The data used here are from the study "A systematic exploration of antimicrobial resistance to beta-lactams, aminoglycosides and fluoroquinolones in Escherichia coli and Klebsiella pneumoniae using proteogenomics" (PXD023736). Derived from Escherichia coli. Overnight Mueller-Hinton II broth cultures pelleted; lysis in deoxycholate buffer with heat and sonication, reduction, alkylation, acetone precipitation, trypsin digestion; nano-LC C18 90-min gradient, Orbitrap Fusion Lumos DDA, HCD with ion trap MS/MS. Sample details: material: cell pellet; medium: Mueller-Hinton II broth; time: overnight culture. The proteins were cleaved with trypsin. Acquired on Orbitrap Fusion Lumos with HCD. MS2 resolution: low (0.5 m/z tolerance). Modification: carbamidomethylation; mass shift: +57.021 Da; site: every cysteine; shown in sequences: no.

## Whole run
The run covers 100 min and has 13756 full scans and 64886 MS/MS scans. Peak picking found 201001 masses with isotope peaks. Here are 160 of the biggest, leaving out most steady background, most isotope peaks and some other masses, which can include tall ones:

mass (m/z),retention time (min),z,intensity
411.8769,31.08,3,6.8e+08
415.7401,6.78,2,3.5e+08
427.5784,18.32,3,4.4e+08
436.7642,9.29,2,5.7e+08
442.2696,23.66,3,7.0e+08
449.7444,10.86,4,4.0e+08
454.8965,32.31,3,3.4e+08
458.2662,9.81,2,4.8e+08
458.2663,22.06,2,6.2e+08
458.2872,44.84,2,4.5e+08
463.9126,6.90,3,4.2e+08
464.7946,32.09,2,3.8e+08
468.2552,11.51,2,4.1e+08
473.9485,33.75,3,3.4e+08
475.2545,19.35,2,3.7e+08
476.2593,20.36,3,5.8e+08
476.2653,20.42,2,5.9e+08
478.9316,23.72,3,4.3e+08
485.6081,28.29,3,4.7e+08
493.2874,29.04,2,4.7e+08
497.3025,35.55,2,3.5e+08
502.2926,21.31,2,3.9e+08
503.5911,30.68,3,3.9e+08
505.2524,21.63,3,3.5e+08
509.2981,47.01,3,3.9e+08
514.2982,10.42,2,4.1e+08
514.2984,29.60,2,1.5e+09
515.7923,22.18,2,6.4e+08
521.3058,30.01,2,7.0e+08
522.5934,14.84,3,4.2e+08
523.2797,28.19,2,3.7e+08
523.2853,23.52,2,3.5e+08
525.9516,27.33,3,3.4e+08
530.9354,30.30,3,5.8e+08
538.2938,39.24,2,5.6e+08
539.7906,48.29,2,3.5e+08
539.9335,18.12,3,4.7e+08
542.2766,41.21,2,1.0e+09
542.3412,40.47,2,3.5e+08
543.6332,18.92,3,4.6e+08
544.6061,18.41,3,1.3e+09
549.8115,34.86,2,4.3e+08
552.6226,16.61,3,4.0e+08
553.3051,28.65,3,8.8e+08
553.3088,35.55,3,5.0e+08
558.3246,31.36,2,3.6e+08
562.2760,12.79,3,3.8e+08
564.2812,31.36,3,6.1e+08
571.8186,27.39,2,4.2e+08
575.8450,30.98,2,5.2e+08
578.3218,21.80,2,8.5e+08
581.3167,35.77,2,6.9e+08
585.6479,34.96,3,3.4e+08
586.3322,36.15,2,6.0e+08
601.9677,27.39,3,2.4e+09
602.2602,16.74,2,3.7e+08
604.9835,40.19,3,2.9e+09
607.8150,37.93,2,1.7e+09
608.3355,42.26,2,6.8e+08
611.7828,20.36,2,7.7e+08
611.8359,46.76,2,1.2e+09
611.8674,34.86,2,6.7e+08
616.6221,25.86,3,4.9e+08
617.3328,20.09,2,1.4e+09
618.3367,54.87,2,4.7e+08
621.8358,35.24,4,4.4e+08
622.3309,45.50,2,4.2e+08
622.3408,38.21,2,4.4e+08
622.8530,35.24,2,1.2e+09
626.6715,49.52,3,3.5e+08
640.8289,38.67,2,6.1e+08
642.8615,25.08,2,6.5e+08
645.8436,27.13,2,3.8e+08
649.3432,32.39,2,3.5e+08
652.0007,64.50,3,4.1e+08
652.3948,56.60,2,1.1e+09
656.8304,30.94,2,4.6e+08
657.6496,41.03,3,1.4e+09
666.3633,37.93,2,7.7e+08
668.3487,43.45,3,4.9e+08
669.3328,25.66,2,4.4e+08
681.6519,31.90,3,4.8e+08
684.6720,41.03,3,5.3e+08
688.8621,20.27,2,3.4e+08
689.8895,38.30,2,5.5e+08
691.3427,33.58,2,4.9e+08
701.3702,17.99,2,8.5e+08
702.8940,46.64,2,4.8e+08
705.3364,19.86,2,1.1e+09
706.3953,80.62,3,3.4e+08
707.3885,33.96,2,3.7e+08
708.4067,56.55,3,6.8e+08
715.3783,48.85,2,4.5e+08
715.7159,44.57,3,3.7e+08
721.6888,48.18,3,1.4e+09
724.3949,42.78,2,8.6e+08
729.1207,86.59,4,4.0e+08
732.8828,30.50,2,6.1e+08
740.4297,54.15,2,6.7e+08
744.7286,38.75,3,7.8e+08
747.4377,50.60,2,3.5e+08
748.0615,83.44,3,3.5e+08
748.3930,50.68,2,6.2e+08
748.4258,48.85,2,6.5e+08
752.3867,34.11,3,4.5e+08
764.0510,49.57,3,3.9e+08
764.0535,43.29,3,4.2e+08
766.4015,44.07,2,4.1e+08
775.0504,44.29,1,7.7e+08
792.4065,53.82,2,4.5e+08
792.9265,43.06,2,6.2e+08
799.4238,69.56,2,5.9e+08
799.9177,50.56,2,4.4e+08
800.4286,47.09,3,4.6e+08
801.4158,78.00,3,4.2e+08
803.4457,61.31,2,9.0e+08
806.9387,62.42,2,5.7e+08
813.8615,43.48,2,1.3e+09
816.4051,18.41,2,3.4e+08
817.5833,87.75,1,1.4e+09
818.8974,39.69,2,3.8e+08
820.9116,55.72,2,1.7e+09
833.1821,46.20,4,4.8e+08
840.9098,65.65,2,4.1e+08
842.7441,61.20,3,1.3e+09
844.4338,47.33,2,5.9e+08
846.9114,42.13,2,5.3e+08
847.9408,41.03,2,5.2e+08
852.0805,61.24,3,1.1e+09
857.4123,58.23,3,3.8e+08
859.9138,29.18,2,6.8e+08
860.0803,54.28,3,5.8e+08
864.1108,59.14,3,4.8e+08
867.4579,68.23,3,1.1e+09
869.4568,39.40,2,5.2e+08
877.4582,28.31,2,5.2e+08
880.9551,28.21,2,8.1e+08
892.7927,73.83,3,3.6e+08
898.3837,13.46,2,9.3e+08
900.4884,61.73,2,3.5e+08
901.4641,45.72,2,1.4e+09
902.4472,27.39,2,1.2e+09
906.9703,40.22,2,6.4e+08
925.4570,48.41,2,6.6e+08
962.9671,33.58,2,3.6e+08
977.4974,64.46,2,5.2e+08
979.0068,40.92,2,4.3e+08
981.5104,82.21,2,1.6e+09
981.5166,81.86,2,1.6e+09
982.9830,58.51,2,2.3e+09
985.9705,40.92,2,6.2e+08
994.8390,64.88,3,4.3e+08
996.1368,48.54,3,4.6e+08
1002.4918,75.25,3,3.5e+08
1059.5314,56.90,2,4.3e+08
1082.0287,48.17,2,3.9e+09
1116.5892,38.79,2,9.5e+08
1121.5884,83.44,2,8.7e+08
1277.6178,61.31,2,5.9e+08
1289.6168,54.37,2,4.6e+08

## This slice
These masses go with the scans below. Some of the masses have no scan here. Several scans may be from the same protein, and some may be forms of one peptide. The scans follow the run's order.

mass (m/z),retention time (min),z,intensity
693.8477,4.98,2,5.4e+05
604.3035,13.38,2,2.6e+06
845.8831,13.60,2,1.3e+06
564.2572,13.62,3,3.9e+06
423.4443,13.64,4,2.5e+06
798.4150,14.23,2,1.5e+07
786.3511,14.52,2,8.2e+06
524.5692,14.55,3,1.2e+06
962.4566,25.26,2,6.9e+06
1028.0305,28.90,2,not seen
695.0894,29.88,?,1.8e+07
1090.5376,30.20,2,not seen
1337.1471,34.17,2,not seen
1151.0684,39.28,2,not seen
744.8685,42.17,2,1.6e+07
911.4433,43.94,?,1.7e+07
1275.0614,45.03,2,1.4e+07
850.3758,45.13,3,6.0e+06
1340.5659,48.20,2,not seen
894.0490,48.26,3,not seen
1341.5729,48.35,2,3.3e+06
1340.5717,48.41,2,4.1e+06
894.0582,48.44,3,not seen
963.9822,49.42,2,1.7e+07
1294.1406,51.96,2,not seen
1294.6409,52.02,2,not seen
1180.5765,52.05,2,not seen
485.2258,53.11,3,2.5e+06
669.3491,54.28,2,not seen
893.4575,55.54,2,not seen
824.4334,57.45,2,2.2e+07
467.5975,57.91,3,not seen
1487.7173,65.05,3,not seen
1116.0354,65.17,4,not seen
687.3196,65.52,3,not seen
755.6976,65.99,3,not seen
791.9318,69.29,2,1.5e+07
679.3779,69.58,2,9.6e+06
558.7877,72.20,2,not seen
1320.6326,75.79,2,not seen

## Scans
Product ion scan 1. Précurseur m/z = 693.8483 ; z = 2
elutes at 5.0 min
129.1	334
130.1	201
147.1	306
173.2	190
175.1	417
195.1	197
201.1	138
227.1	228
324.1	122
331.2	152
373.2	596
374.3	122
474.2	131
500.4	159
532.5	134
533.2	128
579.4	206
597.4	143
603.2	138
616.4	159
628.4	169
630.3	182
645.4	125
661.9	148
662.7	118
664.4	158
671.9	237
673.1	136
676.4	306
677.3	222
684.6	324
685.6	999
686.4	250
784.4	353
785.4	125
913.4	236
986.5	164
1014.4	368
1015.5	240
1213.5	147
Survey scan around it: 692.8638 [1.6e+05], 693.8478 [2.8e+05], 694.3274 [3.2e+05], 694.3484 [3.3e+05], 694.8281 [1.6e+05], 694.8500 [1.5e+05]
Assignments:
- 147.1: y1
- 373.2: y3
- 474.2: y4
- 603.2: y5
- 201.1: b2
- 784.4: b8
- 913.4: b9
- 1014.4: b10
- 129.1: y1-H2O
- 173.2: a2
- 986.5: a10
- 684.6: prec-H2O++
- 374.3: y3 M+1
- 785.4: b8 M+1
- 1015.5: b10 M+1
Peptide: TVSRAPGDETPEK (confidence 90%)
From: Uncharacterized tRNA/rRNA methyltransferase YfiF (yfiF, P0AGJ6)

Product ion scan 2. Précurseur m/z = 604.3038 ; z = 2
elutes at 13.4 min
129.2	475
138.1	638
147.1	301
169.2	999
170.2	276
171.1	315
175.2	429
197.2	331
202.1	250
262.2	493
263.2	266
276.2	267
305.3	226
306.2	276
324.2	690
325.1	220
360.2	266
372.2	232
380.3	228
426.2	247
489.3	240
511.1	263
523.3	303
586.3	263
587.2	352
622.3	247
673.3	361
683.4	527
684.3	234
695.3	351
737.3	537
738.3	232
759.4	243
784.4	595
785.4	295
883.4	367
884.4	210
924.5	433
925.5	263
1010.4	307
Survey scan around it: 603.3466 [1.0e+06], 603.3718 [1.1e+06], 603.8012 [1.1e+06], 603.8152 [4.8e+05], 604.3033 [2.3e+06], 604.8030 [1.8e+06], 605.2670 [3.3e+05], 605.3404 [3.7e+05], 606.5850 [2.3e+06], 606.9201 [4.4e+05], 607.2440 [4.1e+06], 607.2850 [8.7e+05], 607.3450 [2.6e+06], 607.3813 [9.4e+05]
Assignments:
- 147.1: y1
- 305.3: y3
- 523.3: y5
- 622.3: y6
- 737.3: y7
- 171.1: b2
- 372.2: b4
- 586.3: b6
- 129.2: y1-H2O
- 360.2: y7-H2O++
- 738.3: y7 M+1
Peptide: LGNSVDVAM(ox)TGK (confidence 99%)
From: Aerobic respiration control sensor protein ArcB (arcB, P58363)

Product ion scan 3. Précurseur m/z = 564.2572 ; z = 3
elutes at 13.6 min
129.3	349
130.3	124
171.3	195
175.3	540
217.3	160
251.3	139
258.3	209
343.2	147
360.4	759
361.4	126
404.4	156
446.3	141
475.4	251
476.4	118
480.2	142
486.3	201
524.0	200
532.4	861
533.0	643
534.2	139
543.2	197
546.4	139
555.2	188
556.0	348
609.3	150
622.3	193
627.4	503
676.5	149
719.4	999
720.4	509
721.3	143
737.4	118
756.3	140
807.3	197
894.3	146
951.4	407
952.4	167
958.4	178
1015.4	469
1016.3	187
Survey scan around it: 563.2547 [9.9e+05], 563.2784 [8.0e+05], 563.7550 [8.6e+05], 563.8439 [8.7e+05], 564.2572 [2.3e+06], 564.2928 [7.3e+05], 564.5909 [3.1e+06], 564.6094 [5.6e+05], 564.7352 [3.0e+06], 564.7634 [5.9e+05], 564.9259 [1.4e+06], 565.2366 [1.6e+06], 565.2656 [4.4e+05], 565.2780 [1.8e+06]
Assignments:
- 175.3: y1
- 360.4: y3
- 475.4: y4
- 622.3: y5
- 719.4: y6
- 609.3: b5
- 343.2: y3-NH3
- 533.0: y9-H2O++
- 258.3: b2-H2O
- 404.4: b7-H2O++
- 361.4: y3 M+1
- 720.4: y6 M+1
Peptide: M(ox)KEFGESM(ox)PFDGKR (confidence 90%)
From: Uncharacterized protein YbaA (ybaA, P0AAQ8)

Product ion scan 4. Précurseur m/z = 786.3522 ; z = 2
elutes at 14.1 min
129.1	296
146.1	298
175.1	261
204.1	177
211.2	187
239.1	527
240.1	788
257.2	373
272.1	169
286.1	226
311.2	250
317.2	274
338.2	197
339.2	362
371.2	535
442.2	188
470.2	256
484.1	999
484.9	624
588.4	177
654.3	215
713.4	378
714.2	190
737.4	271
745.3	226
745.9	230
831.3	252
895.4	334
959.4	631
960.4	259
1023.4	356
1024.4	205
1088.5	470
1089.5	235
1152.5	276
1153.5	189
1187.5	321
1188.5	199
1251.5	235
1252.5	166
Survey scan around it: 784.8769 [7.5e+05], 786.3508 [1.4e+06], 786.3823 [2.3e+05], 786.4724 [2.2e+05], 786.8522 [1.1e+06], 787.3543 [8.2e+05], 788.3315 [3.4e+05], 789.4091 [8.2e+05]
Assignments:
- 175.1: y1
- 654.3: y5
- 959.4: y8
- 257.2: b2
- 239.1: b2-H2O
- 240.1: b2-NH3
- 338.2: b3-H2O
- 339.2: b3-NH3
- 960.4: y8 M+1
Peptide: QQVEGASAM(ox)GQM(ox)FR (confidence 90%)
From: Protein YdgA (ydgA, P77804)

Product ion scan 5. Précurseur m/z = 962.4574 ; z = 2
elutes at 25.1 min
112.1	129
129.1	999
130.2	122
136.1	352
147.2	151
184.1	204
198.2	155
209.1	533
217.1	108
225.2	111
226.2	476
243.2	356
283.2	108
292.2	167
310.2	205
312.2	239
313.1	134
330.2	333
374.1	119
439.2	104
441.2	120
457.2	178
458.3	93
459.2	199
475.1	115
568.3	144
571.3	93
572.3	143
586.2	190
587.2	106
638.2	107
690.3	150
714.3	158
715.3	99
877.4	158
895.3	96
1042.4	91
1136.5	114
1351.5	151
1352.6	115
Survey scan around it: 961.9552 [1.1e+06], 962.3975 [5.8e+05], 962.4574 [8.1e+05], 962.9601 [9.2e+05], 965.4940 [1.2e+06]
Assignments:
- 147.2: y1
- 310.2: y2
- 457.2: y3
- 586.2: y4
- 714.3: y5
- 877.4: y6
- 1351.5: y10
- 243.2: b2
- 330.2: b3
- 459.2: b4
- 572.3: b5
- 129.1: y1-H2O
- 292.2: y2-H2O
- 439.2: y3-H2O
- 225.2: b2-H2O
- 226.2: b2-NH3
- 312.2: b3-H2O
- 441.2: b4-H2O
- 568.3: y4-H2O or y8++
- 136.1: imm(Y)
- 1352.6: y10 M+1
Peptide: NKSEITDEEYKEFYK via the M+1 peak (confidence 90%)
From: Chaperone protein HtpG (htpG, P0A6Z5)

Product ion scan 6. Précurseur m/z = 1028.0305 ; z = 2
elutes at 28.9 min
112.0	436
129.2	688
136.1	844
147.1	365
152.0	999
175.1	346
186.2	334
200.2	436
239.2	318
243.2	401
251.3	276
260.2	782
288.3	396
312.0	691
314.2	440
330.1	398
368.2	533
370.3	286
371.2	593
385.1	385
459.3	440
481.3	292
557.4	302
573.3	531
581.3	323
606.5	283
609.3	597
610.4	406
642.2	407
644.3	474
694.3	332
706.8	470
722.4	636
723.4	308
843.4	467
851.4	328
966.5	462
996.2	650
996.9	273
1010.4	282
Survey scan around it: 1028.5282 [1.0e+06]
Assignments:
- 147.1: y1
- 260.2: y2
- 459.3: y4
- 573.3: y5
- 644.3: y6
- 843.4: y8
- 371.2: b3
- 609.3: b5
- 722.4: b6
- 851.4: b7
- 966.5: b8
- 557.4: b9++
- 370.3: y3-H2O
- 581.3: a5
- 723.4: b6 M+1
Peptide: KIETHLEDM(ox)VAQANAQLK (confidence 99%)
From: Protein YdgA (ydgA, P77804)

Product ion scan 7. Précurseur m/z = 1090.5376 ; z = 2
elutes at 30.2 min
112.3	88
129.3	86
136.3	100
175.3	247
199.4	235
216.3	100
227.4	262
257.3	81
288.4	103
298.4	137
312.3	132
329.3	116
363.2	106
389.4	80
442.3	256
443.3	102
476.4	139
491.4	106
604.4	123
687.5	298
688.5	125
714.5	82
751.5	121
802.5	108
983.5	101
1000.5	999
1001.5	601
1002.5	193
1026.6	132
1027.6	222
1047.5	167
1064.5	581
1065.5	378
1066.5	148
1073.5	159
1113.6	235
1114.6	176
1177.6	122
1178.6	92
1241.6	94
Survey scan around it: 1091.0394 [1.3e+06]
Assignments:
- 175.3: y1
- 288.4: y2
- 389.4: y3
- 476.4: y4
- 604.4: y5
- 751.5: y6
- 1064.5: y9
- 1177.6: y10
- 227.4: b2
- 298.4: b3
- 1047.5: y9-NH3
- 199.4: a2
- 1065.5: y9 M+1
- 1178.6: y10 M+1
Peptide: ILASQSM(ox)QQLPTDM(ox)QSTLR (confidence 99%)
From: Intermembrane transport protein PqiB (pqiB, P43671)

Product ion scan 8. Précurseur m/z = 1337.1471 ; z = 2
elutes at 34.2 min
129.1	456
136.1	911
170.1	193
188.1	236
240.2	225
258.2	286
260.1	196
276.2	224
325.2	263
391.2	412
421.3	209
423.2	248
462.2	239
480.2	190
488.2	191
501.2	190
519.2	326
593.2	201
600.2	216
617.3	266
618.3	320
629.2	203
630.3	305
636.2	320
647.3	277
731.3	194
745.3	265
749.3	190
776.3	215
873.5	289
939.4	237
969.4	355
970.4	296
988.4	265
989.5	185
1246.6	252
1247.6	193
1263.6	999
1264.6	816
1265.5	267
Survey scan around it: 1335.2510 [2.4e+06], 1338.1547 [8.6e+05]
Assignments:
- 276.2: y2
- 391.2: y3
- 519.2: y4
- 647.3: y5
- 776.3: y6
- 939.4: y7
- 1263.6: y10
- 421.3: b4
- 593.2: b6
- 969.4: b10
- 129.1: y1-H2O
- 258.2: y2-H2O
- 501.2: y4-H2O
- 629.2: y5-H2O
- 630.3: y5-NH3
- 1246.6: y10-NH3
- 749.3: b8-H2O
- 136.1: imm(Y)
- 1247.6: y10-NH3 M+1
- 1264.6: y10 M+1
Peptide: IGYSGDSSSDISLKPLNYEQKDEK (confidence 90%)
From: Protein YdgA (ydgA, P77804)

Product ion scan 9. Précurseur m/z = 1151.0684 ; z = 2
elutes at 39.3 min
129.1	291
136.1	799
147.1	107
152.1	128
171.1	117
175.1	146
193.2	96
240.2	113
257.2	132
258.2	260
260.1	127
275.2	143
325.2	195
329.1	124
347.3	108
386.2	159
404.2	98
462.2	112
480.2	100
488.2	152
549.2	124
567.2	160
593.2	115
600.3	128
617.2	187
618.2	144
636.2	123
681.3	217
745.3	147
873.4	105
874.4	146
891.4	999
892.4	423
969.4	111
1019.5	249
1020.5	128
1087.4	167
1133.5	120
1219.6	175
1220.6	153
Relative to scan 8, this peptide measures about 372.16 Da lighter. The peaks in common include scan 8's b6 and b10. Shifted by that mass: scan 8's y4 to 147.1 (y1 here), y5 to 275.2 (y2 here), y6 to 404.2 (y3 here), y7 to 567.2 (y4 here), y10 to 891.4 (y7 here).
Assignments:
- 147.1: y1
- 275.2: y2
- 404.2: y3
- 567.2: y4
- 681.3: y5
- 891.4: y7
- 1019.5: y8
- 1219.6: y10
- 171.1: b2
- 593.2: b6
- 969.4: b10
- 129.1: y1-H2O
- 257.2: y2-H2O
- 258.2: y2-NH3
- 386.2: y3-H2O
- 549.2: y4-H2O
- 873.4: y7-H2O
- 874.4: y7-NH3
- 136.1: imm(Y)
- 892.4: y7 M+1
- 1020.5: y8 M+1
- 1220.6: y10 M+1
Peptide: IGYSGDSSSDISLKPLNYEQK (confidence 99%)
From: Protein YdgA (ydgA, P77804)

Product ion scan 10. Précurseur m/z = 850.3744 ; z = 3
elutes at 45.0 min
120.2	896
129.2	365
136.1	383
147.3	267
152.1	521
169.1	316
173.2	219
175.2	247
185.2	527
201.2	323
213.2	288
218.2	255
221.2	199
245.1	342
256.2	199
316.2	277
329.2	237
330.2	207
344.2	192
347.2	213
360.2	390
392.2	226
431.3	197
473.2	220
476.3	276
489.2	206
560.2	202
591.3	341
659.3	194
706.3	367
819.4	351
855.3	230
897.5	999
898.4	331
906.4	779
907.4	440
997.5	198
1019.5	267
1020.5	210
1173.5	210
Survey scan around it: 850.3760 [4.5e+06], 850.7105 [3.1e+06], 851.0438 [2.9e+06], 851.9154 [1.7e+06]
Assignments:
- 147.3: y1
- 218.2: y2
- 347.2: y3
- 476.3: y4
- 591.3: y5
- 706.3: y6
- 819.4: y7
- 906.4: y8
- 1019.5: y9
- 213.2: b2
- 360.2: b3
- 855.3: b7
- 129.2: y1-H2O
- 329.2: y3-H2O
- 185.2: a2
- 120.2: imm(F)
- 907.4: y8 M+1
- 1020.5: y9 M+1
Peptide: LVM(ox)SCM(ox)TPASDGTFISIDDEEAK (confidence 99%)
From: NADH-quinone oxidoreductase subunit G (nuoG, P33602)

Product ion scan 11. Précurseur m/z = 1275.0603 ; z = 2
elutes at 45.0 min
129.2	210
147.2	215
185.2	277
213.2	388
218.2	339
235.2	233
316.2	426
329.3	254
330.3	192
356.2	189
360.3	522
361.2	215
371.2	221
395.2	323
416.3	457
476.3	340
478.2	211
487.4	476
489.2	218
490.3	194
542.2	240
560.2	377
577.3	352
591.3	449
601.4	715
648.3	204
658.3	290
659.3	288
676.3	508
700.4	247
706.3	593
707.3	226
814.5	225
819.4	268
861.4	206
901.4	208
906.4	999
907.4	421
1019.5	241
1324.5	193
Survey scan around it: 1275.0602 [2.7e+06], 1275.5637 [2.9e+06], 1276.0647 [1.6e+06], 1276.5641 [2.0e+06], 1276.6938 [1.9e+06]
The same neutral mass as scan 10, in a different charge state and at about the same time. Shared peaks include that scan's y1, y2, y4, y5, y6, y7, y8 and y9.
Assignments:
- 147.2: y1
- 218.2: y2
- 476.3: y4
- 591.3: y5
- 706.3: y6
- 819.4: y7
- 906.4: y8
- 1019.5: y9
- 1324.5: y12
- 213.2: b2
- 360.3: b3
- 129.2: y1-H2O
- 329.3: y3-H2O
- 185.2: a2
- 707.3: y6 M+1
- 907.4: y8 M+1
Peptide: LVM(ox)SCM(ox)TPASDGTFISIDDEEAK (confidence 99%)
From: NADH-quinone oxidoreductase subunit G (nuoG, P33602)

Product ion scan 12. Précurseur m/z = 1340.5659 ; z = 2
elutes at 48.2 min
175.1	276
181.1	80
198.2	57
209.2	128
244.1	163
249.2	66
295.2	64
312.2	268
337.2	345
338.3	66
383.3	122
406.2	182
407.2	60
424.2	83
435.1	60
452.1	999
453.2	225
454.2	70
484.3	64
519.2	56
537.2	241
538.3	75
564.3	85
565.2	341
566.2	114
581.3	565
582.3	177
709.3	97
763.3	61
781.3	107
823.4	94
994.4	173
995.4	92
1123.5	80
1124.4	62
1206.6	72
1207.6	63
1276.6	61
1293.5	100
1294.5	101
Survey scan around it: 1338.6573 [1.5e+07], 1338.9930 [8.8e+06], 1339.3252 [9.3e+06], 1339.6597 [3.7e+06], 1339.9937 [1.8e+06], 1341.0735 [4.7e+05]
Assignments:
- 175.1: y1
- 312.2: y2
- 383.3: y3
- 484.3: y4
- 581.3: y5
- 709.3: y6
- 823.4: y7
- 994.4: y9
- 1123.5: y10
- 209.2: b2
- 337.2: b3
- 452.1: b4
- 565.2: b5
- 781.3: b7
- 295.2: y2-NH3
- 564.3: y5-NH3
- 435.1: b4-NH3
- 763.3: b7-H2O
- 181.1: a2
- 424.2: a4
- 537.2: a5
- 453.2: b4 M+1
- 566.2: b5 M+1
- 582.3: y5 M+1
- 995.4: y9 M+1
- 1124.4: y10 M+1
Peptide: (pyro)-QPQDIDTM(ox)FTFSM(ox)EGNNQPTAHR (confidence 90%)
From: NADH-quinone oxidoreductase subunit G (nuoG, P33602)

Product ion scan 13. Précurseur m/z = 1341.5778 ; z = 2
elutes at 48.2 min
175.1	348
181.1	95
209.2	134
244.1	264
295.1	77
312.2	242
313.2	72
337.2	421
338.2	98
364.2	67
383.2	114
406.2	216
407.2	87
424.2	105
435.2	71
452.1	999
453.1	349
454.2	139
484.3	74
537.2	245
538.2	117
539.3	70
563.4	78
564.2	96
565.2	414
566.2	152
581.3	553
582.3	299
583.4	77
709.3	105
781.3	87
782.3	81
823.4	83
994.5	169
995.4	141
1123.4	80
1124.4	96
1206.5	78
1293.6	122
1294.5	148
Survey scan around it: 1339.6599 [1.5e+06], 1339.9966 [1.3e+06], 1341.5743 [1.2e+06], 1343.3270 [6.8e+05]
Assignments:
- 175.1: y1
- 312.2: y2
- 383.2: y3
- 484.3: y4
- 581.3: y5
- 709.3: y6
- 823.4: y7
- 994.5: y9
- 1123.4: y10
- 295.1: y2-NH3
- 563.4: y5-H2O
- 564.2: y5-NH3
- 209.2: b2-H2O
- 337.2: b3-H2O
- 452.1: b4-H2O
- 565.2: b5-H2O
- 781.3: b7-H2O
- 453.1: b4-H2O M+1
Peptide: Q(deam)PQDIDTMFTFSM(ox)EGNNQPTAHR (confidence 50%) / QPQ(deam)DIDTMFTFSM(ox)EGNNQPTAHR (confidence 35%)
From: NADH-quinone oxidoreductase subunit G (nuoG, P33602), if the peptide is right

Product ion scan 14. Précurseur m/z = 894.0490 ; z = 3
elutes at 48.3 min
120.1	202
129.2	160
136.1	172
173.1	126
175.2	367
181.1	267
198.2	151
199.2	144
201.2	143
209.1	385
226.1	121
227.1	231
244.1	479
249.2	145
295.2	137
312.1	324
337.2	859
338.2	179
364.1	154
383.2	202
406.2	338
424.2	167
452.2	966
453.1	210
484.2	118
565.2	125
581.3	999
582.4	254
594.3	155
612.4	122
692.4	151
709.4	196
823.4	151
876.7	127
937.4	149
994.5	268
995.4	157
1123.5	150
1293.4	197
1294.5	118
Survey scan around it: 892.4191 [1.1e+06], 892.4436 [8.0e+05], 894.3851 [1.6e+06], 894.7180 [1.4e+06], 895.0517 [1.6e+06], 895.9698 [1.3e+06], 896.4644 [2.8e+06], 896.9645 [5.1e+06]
The same neutral mass as scan 12, at another charge and at about the same time. The peaks in common include scan 12's y2, y3, y4, y5, y6, y7, y9 and y10.
Assignments:
- 175.2: y1
- 312.1: y2
- 383.2: y3
- 484.2: y4
- 581.3: y5
- 709.4: y6
- 823.4: y7
- 937.4: y8
- 994.5: y9
- 1123.5: y10
- 876.7: y15++
- 209.1: b2
- 337.2: b3
- 452.2: b4
- 565.2: b5
- 295.2: y2-NH3
- 692.4: y6-NH3
- 181.1: a2
- 424.2: a4 or y11+++
- 120.1: imm(F)
- 453.1: b4 M+1
- 582.4: y5 M+1
- 995.4: y9 M+1
Peptide: (pyro)-QPQDIDTM(ox)FTFSM(ox)EGNNQPTAHR (confidence 99%)
From: NADH-quinone oxidoreductase subunit G (nuoG, P33602)

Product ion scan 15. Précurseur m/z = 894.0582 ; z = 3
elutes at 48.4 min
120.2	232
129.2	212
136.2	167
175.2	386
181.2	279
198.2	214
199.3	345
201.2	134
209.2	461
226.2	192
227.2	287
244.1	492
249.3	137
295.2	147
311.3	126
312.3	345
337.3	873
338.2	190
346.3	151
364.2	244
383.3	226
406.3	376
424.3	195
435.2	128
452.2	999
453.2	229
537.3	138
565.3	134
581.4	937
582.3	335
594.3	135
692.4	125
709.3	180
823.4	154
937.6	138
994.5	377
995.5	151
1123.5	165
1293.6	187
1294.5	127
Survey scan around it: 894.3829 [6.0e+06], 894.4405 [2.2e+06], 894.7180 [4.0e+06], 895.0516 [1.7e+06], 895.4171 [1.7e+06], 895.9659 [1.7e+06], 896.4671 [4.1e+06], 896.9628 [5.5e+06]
Same precursor as scan 14 and at about the same time. The peaks in common include that scan's y2, y3, y5, y6, y7, y8, y9 and y10.
Assignments:
- 175.2: y1
- 312.3: y2
- 383.3: y3
- 581.4: y5
- 709.3: y6
- 823.4: y7
- 937.6: y8
- 994.5: y9
- 1123.5: y10
- 209.2: b2
- 337.3: b3
- 452.2: b4
- 565.3: b5
- 295.2: y2-NH3
- 692.4: y6-NH3
- 435.2: b4-NH3
- 181.2: a2
- 537.3: a5
- 424.3: a4 or y11+++
- 120.2: imm(F)
- 453.2: b4 M+1
- 582.3: y5 M+1
- 995.5: y9 M+1
Peptide: (pyro)-QPQDIDTM(ox)FTFSM(ox)EGNNQPTAHR (confidence 90%)
From: NADH-quinone oxidoreductase subunit G (nuoG, P33602)

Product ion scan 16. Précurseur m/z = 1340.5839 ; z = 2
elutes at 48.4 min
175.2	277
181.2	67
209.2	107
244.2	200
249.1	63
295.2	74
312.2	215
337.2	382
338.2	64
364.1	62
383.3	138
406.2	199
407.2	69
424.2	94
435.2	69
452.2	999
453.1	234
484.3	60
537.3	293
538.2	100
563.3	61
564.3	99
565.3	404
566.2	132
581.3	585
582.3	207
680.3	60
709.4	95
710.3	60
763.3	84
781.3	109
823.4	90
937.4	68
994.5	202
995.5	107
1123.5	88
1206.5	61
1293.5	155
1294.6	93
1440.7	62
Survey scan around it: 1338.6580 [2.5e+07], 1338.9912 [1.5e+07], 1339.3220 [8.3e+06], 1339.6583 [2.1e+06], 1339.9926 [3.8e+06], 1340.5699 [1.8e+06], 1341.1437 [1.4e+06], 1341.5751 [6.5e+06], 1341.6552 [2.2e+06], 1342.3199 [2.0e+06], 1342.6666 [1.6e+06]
The same neutral mass as scan 15, at another charge and at about the same time. The peaks in common include that scan's y2, y3, y5, y6, y7, y8, y9 and y10.
Assignments:
- 175.2: y1
- 312.2: y2
- 383.3: y3
- 484.3: y4
- 581.3: y5
- 709.4: y6
- 823.4: y7
- 937.4: y8
- 994.5: y9
- 1123.5: y10
- 209.2: b2
- 337.2: b3
- 452.2: b4
- 565.3: b5
- 680.3: b6
- 781.3: b7
- 295.2: y2-NH3
- 563.3: y5-H2O
- 564.3: y5-NH3
- 435.2: b4-NH3
- 763.3: b7-H2O
- 181.2: a2
- 424.2: a4
- 537.3: a5
- 453.1: b4 M+1
- 566.2: b5 M+1
- 582.3: y5 M+1
- 995.5: y9 M+1
Peptide: (pyro)-QPQDIDTM(ox)FTFSM(ox)EGNNQPTAHR (confidence 90%)
From: NADH-quinone oxidoreductase subunit G (nuoG, P33602)

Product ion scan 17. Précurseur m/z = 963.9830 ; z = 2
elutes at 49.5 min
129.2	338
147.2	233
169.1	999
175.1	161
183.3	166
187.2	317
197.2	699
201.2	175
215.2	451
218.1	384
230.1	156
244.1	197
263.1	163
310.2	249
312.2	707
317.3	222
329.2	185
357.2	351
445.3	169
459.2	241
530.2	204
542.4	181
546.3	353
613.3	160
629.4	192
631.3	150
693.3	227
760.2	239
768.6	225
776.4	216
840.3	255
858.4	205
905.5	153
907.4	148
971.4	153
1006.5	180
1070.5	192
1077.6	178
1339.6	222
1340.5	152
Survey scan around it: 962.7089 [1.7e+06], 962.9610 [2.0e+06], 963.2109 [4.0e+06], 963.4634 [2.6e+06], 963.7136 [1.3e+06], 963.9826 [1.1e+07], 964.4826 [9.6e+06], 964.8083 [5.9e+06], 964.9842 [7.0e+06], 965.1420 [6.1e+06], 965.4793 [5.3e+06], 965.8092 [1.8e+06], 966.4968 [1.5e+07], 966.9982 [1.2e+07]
Assignments:
- 147.2: y1
- 218.1: y2
- 317.3: y3
- 445.3: y4
- 546.3: y5
- 693.3: y6
- 840.3: y7
- 1070.5: y9
- 907.4: y16++
- 215.2: b2
- 129.2: y1-H2O
- 201.2: y2-NH3
- 197.2: b2-H2O
- 310.2: b3-H2O
- 187.2: a2
Peptide: LTIPVDM(ox)ATEFM(ox)TQVAK (confidence 99%)
From: Protein YdgA (ydgA, P77804)

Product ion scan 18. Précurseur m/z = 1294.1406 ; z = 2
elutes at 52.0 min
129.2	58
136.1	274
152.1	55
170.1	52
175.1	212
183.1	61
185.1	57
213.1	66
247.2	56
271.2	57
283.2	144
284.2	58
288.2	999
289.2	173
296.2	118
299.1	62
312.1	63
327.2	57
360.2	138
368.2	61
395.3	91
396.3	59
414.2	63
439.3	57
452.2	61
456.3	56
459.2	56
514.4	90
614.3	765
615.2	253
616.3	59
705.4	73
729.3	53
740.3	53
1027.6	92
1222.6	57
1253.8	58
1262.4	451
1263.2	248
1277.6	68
Assignments:
- 175.1: y1
- 288.2: y2
- 614.3: y5
- 729.3: y6
- 1027.6: y9
- 705.4: y13++
- 247.2: b2
- 360.2: b3
- 459.2: b4
- 271.2: y2-NH3
- 1222.6: y11-NH3
- 740.3: b7-NH3
- 136.1: imm(Y)
- 615.2: y5 M+1
Peptide: M(ox)VLVLGQEYEGLPDAARDPNDLR (confidence 90%)
From: Uncharacterized tRNA/rRNA methyltransferase YfiF (yfiF, P0AGJ6)

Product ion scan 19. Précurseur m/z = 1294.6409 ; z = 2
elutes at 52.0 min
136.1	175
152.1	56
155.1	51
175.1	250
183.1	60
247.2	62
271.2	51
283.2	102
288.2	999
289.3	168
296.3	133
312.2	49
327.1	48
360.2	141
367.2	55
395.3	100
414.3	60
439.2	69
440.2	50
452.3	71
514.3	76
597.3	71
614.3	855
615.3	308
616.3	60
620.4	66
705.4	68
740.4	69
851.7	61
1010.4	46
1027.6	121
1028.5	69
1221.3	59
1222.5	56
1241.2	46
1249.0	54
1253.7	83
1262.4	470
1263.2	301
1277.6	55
Assignments:
- 175.1: y1
- 288.2: y2
- 614.3: y5
- 1027.6: y9
- 620.4: y11++
- 705.4: y13++
- 851.7: y15++
- 247.2: b2
- 360.2: b3
- 271.2: y2-NH3
- 597.3: y5-NH3
- 740.4: b7-NH3
- 136.1: imm(Y)
- 615.3: y5 M+1
- 1028.5: y9 M+1
Peptide: M(ox)VLVLGQEYEGLPDAARDPNDLR via the M+1 peak (confidence 70%) / M(ox)VLVLGQ(deam)EYEGLPDAARDPNDLR (confidence 15%)
From: Uncharacterized tRNA/rRNA methyltransferase YfiF (yfiF, P0AGJ6)

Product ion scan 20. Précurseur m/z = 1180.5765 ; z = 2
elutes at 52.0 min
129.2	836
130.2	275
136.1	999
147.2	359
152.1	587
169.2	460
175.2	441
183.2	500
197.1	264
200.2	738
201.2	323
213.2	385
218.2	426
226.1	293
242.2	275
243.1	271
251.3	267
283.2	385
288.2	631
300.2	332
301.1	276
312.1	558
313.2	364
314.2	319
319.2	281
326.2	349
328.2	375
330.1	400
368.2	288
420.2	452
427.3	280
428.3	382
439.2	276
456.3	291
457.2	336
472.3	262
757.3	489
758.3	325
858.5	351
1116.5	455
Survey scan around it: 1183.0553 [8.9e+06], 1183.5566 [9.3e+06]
Assignments:
- 147.2: y1
- 218.2: y2
- 319.2: y3
- 420.2: y4
- 858.5: y8
- 288.2: b3
- 129.2: y1-H2O
- 200.2: y2-H2O
- 136.1: imm(Y)
Peptide: TGELYAYM(ox)HYGVTPDLLTTAK (confidence 90%)
From: Succinylornithine transaminase (astC, P77581)

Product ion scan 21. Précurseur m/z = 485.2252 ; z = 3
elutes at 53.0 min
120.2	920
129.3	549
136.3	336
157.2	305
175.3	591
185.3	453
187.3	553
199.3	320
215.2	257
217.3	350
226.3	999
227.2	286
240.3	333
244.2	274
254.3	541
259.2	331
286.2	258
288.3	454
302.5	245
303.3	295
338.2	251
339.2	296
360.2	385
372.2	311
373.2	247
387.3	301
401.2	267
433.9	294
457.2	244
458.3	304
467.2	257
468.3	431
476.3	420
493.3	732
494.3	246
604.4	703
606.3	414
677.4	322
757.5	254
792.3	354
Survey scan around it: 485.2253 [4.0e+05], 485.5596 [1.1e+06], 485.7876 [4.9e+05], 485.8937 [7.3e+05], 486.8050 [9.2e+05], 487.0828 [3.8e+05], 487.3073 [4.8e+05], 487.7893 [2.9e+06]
Assignments:
- 175.3: y1
- 303.3: y2
- 493.3: y3
- 606.3: y4
- 677.4: y5
- 339.2: y5++
- 792.3: y6
- 286.2: y2-NH3
- 401.2: b4-NH3
- 120.2: imm(F)
- 494.3: y3 M+1
Peptide: SNDTPFDALW(kyn)QR (confidence 90%)
From: Hydrogenase-1 operon protein HyaE (hyaE, P19931)

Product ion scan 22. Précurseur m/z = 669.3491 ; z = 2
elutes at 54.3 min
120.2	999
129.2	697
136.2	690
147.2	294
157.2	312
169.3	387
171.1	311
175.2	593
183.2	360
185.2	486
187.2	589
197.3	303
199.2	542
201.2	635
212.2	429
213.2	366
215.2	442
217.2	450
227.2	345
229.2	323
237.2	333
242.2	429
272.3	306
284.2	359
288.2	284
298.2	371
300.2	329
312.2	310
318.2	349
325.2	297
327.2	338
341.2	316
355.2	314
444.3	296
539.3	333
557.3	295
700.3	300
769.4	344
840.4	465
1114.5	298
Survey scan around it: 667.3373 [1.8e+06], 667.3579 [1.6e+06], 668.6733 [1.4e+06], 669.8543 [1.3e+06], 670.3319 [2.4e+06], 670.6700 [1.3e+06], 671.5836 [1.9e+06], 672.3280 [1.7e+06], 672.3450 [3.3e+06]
Assignments: no assignments
Peptide: unidentified

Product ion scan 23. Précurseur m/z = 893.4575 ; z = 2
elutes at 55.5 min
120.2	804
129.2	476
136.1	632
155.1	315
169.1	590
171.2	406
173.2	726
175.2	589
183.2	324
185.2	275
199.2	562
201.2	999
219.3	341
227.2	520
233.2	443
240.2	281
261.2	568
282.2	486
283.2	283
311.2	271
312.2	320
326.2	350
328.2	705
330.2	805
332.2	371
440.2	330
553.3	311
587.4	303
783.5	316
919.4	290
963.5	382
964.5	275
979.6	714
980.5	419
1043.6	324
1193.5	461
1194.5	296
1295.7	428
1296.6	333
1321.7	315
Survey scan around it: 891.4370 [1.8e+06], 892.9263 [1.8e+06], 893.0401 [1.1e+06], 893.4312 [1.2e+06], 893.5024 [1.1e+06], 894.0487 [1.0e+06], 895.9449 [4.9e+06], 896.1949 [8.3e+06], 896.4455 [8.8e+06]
Assignments:
- 175.2: y1
- 587.4: y5
- 1043.6: y9
- 199.2: b2
- 328.2: b3
- 311.2: b3-NH3
- 171.2: a2
Peptide: TPEVSDNPVM(ox)IGELLR (confidence 90%)
From: Hydrogenase-1 operon protein HyaE (hyaE, P19931)

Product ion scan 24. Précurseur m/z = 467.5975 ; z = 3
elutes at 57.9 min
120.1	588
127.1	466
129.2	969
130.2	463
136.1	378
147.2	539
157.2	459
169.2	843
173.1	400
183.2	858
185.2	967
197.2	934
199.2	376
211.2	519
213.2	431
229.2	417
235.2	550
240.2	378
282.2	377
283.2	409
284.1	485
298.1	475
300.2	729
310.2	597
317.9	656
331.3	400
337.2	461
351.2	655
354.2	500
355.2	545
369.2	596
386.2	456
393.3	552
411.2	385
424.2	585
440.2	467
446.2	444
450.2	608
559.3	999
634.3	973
Assignments:
- 147.2: y1
- 337.2: y2
- 424.2: y3
- 634.3: y5
- 173.1: b2
- 369.2: b4
Peptide: GDPVITIAPLSW(kyn)K (confidence 90%)
From: Protein YdgA (ydgA, P77804)

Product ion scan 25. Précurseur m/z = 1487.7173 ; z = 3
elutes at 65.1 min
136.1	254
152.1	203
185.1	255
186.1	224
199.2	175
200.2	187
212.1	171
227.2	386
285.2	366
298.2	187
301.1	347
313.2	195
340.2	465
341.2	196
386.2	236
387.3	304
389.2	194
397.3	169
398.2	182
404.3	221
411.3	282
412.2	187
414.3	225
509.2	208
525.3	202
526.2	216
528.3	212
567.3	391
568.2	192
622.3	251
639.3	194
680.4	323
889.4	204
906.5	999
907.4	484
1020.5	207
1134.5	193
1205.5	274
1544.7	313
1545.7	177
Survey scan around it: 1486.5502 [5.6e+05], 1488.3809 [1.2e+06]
Assignments:
- 404.3: y3
- 567.3: y4
- 680.4: y5
- 906.5: y7
- 1020.5: y8
- 1134.5: y9
- 1205.5: y10
- 1544.7: y13
- 285.2: b3
- 398.2: b4
- 386.2: y3-H2O
- 889.4: y7-NH3
- 136.1: imm(Y)
- 568.2: y4 M+1
- 907.4: y7 M+1
- 1545.7: y13 M+1
Peptide: VGQIDGEAW(kyn)HQFSQQYNAQTQALLAQPEIANNPELYQEK (confidence 30%)
From: Protein YdgA (ydgA, P77804), if the peptide is right

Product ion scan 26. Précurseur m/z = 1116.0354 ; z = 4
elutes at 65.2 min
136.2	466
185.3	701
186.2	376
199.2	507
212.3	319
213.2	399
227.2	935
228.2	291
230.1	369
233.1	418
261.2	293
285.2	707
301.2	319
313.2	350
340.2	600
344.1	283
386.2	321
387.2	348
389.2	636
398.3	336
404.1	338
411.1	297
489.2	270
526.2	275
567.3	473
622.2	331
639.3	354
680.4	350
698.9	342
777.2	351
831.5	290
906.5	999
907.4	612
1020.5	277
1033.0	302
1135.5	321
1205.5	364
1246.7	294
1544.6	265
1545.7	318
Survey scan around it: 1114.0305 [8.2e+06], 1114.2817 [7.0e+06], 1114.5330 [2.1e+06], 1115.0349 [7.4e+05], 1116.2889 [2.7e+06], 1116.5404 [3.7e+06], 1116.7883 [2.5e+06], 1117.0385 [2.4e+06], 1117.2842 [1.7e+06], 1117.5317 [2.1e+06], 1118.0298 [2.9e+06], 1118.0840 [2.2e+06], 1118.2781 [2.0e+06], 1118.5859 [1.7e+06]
Assignments:
- 404.1: y3
- 567.3: y4
- 680.4: y5
- 906.5: y7
- 1020.5: y8
- 1205.5: y10
- 1544.6: y13
- 1135.5: y20++
- 1545.7: y27++
- 285.2: b3
- 398.3: b4
- 1246.7: b22++
- 387.2: y3-NH3
- 136.2: imm(Y)
- 907.4: y7 M+1
Peptide: VGQIDGEAW(kyn)HQFSQQYNAQTQALLAQPEIANNPELYQEK (confidence 30%)
From: Protein YdgA (ydgA, P77804), if the peptide is right

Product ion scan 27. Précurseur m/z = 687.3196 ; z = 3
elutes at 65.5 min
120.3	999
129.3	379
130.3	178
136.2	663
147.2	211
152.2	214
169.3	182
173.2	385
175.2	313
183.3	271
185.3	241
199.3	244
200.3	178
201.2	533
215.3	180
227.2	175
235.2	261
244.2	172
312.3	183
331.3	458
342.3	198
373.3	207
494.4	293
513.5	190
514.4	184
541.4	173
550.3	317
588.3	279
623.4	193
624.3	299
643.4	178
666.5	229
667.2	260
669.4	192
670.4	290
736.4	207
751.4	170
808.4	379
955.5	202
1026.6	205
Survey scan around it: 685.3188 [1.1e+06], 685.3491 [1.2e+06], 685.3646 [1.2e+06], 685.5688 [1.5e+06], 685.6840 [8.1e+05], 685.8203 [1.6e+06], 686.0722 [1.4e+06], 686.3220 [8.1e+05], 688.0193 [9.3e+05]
Assignments:
- 147.2: y1
- 331.3: y3
- 494.4: y4
- 623.4: y5
- 736.4: y6
- 808.4: y13++
- 201.2: b2
- 129.3: y1-H2O
- 173.2: a2
- 312.3: y5++ or b3-H2O
- 120.3: imm(F)
- 136.2: imm(Y)
Peptide: AEENEEVVFSW(kyn)IEYPSK (confidence 35%)
From: Uncharacterized protein YbaA (ybaA, P0AAQ8), if the peptide is right

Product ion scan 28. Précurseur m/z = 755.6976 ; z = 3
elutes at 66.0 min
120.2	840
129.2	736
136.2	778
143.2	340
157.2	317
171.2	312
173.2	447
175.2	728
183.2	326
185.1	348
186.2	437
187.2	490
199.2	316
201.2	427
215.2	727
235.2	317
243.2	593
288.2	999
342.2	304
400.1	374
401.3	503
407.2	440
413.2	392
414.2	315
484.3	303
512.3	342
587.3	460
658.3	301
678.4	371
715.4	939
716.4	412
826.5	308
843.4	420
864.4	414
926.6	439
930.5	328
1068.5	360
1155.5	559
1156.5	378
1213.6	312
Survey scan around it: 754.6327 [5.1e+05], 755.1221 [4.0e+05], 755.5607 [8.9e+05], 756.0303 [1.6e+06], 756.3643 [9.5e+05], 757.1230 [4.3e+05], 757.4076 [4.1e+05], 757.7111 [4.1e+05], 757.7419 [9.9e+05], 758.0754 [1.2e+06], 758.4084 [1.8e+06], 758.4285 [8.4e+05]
Assignments:
- 175.2: y1
- 288.2: y2
- 401.3: y3
- 201.2: y3++
- 587.3: y5
- 658.3: y6
- 715.4: y7
- 843.4: y8
- 173.2: b2
- 157.2: y1-H2O
- 930.5: b9-NH3
- 120.2: imm(F)
- 716.4: y7 M+1
Peptide: GDDFITLNAEQAM(ox)QGAADILR (confidence 90%)
From: NADH-quinone oxidoreductase subunit G (nuoG, P33602)

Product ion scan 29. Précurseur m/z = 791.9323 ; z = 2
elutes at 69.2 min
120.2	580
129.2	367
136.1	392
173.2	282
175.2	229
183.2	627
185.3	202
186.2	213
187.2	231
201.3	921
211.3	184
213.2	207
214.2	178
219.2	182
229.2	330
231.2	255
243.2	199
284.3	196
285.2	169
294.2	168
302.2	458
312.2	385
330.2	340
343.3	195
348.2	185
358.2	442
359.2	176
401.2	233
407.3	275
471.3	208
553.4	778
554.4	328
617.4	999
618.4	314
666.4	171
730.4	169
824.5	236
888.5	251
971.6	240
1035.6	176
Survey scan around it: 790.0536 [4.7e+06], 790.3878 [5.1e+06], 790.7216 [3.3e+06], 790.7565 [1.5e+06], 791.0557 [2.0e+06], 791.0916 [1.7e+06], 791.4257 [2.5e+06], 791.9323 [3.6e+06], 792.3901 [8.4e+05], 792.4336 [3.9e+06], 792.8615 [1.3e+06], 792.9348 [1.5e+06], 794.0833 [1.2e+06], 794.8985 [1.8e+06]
Assignments:
- 407.3: y3
- 617.4: y5
- 730.4: y6
- 888.5: y8
- 1035.6: y9
- 201.3: b2
- 330.2: b3
- 401.2: b4
- 129.2: y1-H2O
- 243.2: y2-NH3
- 183.2: b2-H2O
- 312.2: b3-H2O
- 173.2: a2
- 302.2: a3
- 120.2: imm(F)
- 618.4: y5 M+1
Peptide: VTEAFFSALPLM(ox)LK (confidence 99%)
From: Protein YdgA (ydgA, P77804)

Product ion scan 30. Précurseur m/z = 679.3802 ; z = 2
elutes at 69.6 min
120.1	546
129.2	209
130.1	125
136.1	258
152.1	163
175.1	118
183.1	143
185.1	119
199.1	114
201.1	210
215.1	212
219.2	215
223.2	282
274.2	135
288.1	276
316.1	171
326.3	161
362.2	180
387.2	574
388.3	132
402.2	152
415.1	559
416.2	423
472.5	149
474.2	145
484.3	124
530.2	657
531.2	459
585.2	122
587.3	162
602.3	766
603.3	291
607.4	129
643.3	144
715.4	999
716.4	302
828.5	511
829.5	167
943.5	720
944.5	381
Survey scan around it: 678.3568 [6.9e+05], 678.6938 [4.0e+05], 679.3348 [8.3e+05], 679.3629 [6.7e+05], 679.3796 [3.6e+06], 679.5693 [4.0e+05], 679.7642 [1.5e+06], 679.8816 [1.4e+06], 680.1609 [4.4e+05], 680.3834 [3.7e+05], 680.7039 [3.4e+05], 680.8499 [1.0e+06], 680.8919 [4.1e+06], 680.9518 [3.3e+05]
Assignments:
- 602.3: y5
- 715.4: y6
- 828.5: y7
- 943.5: y8
- 472.5: y8++
- 316.1: b3
- 415.1: b4
- 530.2: b5
- 643.3: b6
- 129.2: y1-H2O
- 585.2: y5-NH3
- 152.1: b2-NH3
- 288.1: a3
- 387.2: a4
- 120.1: imm(F)
- 603.3: y5 M+1
- 716.4: y6 M+1
- 829.5: y7 M+1
- 944.5: y8 M+1
Peptide: (pyro)-QGFVDLLADRLK (confidence 99%)
From: Pyrimidine-specific ribonucleoside hydrolase RihA (rihA, Q8XBL8)

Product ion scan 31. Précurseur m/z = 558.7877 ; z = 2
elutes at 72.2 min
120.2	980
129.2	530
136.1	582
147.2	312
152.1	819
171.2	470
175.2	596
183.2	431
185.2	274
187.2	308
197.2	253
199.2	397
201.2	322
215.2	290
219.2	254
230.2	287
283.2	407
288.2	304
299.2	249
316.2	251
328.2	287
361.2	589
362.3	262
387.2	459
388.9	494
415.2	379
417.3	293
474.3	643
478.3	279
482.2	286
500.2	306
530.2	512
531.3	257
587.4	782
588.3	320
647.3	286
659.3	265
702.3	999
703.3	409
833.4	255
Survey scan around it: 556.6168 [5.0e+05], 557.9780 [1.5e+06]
Compared with scan 30, the neutral mass is about 241.18 Da lighter. Shared peaks include scan 30's b3, b4 and b5. Moved by the same mass: scan 30's y5 to 361.2 (y3 here), y6 to 474.3 (y4 here), y7 to 587.4 (y5 here), y8 to 702.3 (y6 here).
Assignments:
- 175.2: y1
- 361.2: y3
- 474.3: y4
- 587.4: y5
- 702.3: y6
- 316.2: b3
- 415.2: b4
- 530.2: b5
- 152.1: b2-NH3
- 299.2: b3-NH3
- 288.2: a3
- 387.2: a4
- 120.2: imm(F)
- 588.3: y5 M+1
- 703.3: y6 M+1
Peptide: (pyro)-QGFVDLLADR (confidence 99%)
From: Pyrimidine-specific ribonucleoside hydrolase RihA (rihA, Q8XBL8)

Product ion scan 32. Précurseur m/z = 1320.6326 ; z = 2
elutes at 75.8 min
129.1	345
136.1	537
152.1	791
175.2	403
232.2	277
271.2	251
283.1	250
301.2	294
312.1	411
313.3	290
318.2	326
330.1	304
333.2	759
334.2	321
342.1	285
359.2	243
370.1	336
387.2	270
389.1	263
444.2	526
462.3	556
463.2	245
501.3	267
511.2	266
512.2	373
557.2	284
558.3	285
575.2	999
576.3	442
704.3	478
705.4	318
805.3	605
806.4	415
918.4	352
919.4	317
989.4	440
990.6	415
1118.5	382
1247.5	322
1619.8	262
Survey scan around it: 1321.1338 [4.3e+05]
Assignments:
- 175.2: y1
- 232.2: y2
- 333.2: y3
- 462.3: y4
- 575.2: y5
- 704.3: y6
- 805.3: y7
- 918.4: y8
- 989.4: y9
- 1118.5: y10
- 1247.5: y11
- 301.2: b3
- 444.2: y4-H2O
- 557.2: y5-H2O
- 558.3: y5-NH3
- 283.1: b3-H2O
- 370.1: b4-H2O
- 576.3: y5 M+1
Peptide: SVNSM(ox)GLGIM(ox)GGGSLEEALTELETGR (confidence 99%)
From: NADH-quinone oxidoreductase subunit G (nuoG, P33602)

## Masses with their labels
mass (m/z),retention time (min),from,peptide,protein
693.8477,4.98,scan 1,TVSRAPGDETPEK,yfiF
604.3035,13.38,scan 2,LGNSVDVAM(ox)TGK,arcB
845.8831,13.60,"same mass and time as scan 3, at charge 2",M(ox)KEFGESM(ox)PFDGKR,ybaA
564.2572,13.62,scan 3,M(ox)KEFGESM(ox)PFDGKR,ybaA
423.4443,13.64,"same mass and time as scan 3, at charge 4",M(ox)KEFGESM(ox)PFDGKR,ybaA
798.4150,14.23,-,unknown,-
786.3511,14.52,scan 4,QQVEGASAM(ox)GQM(ox)FR,ydgA
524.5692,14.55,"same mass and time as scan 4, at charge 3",QQVEGASAM(ox)GQM(ox)FR,ydgA
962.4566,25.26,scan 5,NKSEITDEEYKEFYK via the M+1 peak,htpG
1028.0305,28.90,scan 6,KIETHLEDM(ox)VAQANAQLK,ydgA
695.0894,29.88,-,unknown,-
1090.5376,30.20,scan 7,ILASQSM(ox)QQLPTDM(ox)QSTLR,pqiB
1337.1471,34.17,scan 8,IGYSGDSSSDISLKPLNYEQKDEK,ydgA
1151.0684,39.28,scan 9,IGYSGDSSSDISLKPLNYEQK,ydgA
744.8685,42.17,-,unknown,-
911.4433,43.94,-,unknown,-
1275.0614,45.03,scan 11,LVM(ox)SCM(ox)TPASDGTFISIDDEEAK,nuoG
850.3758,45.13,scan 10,LVM(ox)SCM(ox)TPASDGTFISIDDEEAK,nuoG
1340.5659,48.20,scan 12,(pyro)-QPQDIDTM(ox)FTFSM(ox)EGNNQPTAHR,nuoG
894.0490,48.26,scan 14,(pyro)-QPQDIDTM(ox)FTFSM(ox)EGNNQPTAHR,nuoG
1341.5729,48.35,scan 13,Q(deam)PQDIDTMFTFSM(ox)EGNNQPTAHR (only a guess),"nuoG, if the peptide is right"
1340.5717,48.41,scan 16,(pyro)-QPQDIDTM(ox)FTFSM(ox)EGNNQPTAHR,nuoG
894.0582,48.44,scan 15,(pyro)-QPQDIDTM(ox)FTFSM(ox)EGNNQPTAHR,nuoG
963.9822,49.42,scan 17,LTIPVDM(ox)ATEFM(ox)TQVAK,ydgA
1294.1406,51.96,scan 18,M(ox)VLVLGQEYEGLPDAARDPNDLR,yfiF
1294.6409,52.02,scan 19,M(ox)VLVLGQEYEGLPDAARDPNDLR via the M+1 peak (uncertain),yfiF
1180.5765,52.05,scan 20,TGELYAYM(ox)HYGVTPDLLTTAK,astC
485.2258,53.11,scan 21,SNDTPFDALW(kyn)QR,hyaE
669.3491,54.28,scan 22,unknown,-
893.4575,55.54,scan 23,TPEVSDNPVM(ox)IGELLR,hyaE
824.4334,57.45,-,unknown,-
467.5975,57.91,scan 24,GDPVITIAPLSW(kyn)K,ydgA
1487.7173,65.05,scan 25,VGQIDGEAW(kyn)HQFSQQYNAQTQALLAQPEIANNPELYQEK (only a guess),"ydgA, if the peptide is right"
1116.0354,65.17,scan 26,VGQIDGEAW(kyn)HQFSQQYNAQTQALLAQPEIANNPELYQEK (only a guess),"ydgA, if the peptide is right"
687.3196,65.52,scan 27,AEENEEVVFSW(kyn)IEYPSK (only a guess),"ybaA, if the peptide is right"
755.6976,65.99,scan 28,GDDFITLNAEQAM(ox)QGAADILR,nuoG
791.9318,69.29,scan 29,VTEAFFSALPLM(ox)LK,ydgA
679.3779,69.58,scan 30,(pyro)-QGFVDLLADRLK,rihA
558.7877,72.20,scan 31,(pyro)-QGFVDLLADR,rihA
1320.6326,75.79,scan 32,SVNSM(ox)GLGIM(ox)GGGSLEEALTELETGR,nuoG

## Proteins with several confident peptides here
- Scans 1, 18 and 19: 2 peptides of Uncharacterized tRNA/rRNA methyltransferase YfiF (yfiF, P0AGJ6). These scans cover residues 71-83 and 292-314 of its 345 residues.
- Scans 4, 6, 8, 9, 17, 24 and 29: 7 peptides of Protein YdgA (ydgA, P77804). These scans cover residues 28-45, 147-170, 338-364, 406-422 and 437-450 of its 502 residues. Scans 25 and 26 may belong here too.
- Scans 10, 11, 12, 14, 15, 16, 28 and 32: 4 peptides of NADH-quinone oxidoreductase subunit G (nuoG, P33602). These scans cover residues 63-85, 287-307, 535-560 and 726-748 of its 908 residues. Scan 13 may belong here too.
- Scans 21 and 23: 2 peptides of Hydrogenase-1 operon protein HyaE (hyaE, P19931). These scans cover residues 2-13 and 48-63 of its 132 residues.
- Scans 30 and 31: 2 peptides of Pyrimidine-specific ribonucleoside hydrolase RihA (rihA, Q8XBL8). These scans cover residues 297-308 of its 311 residues.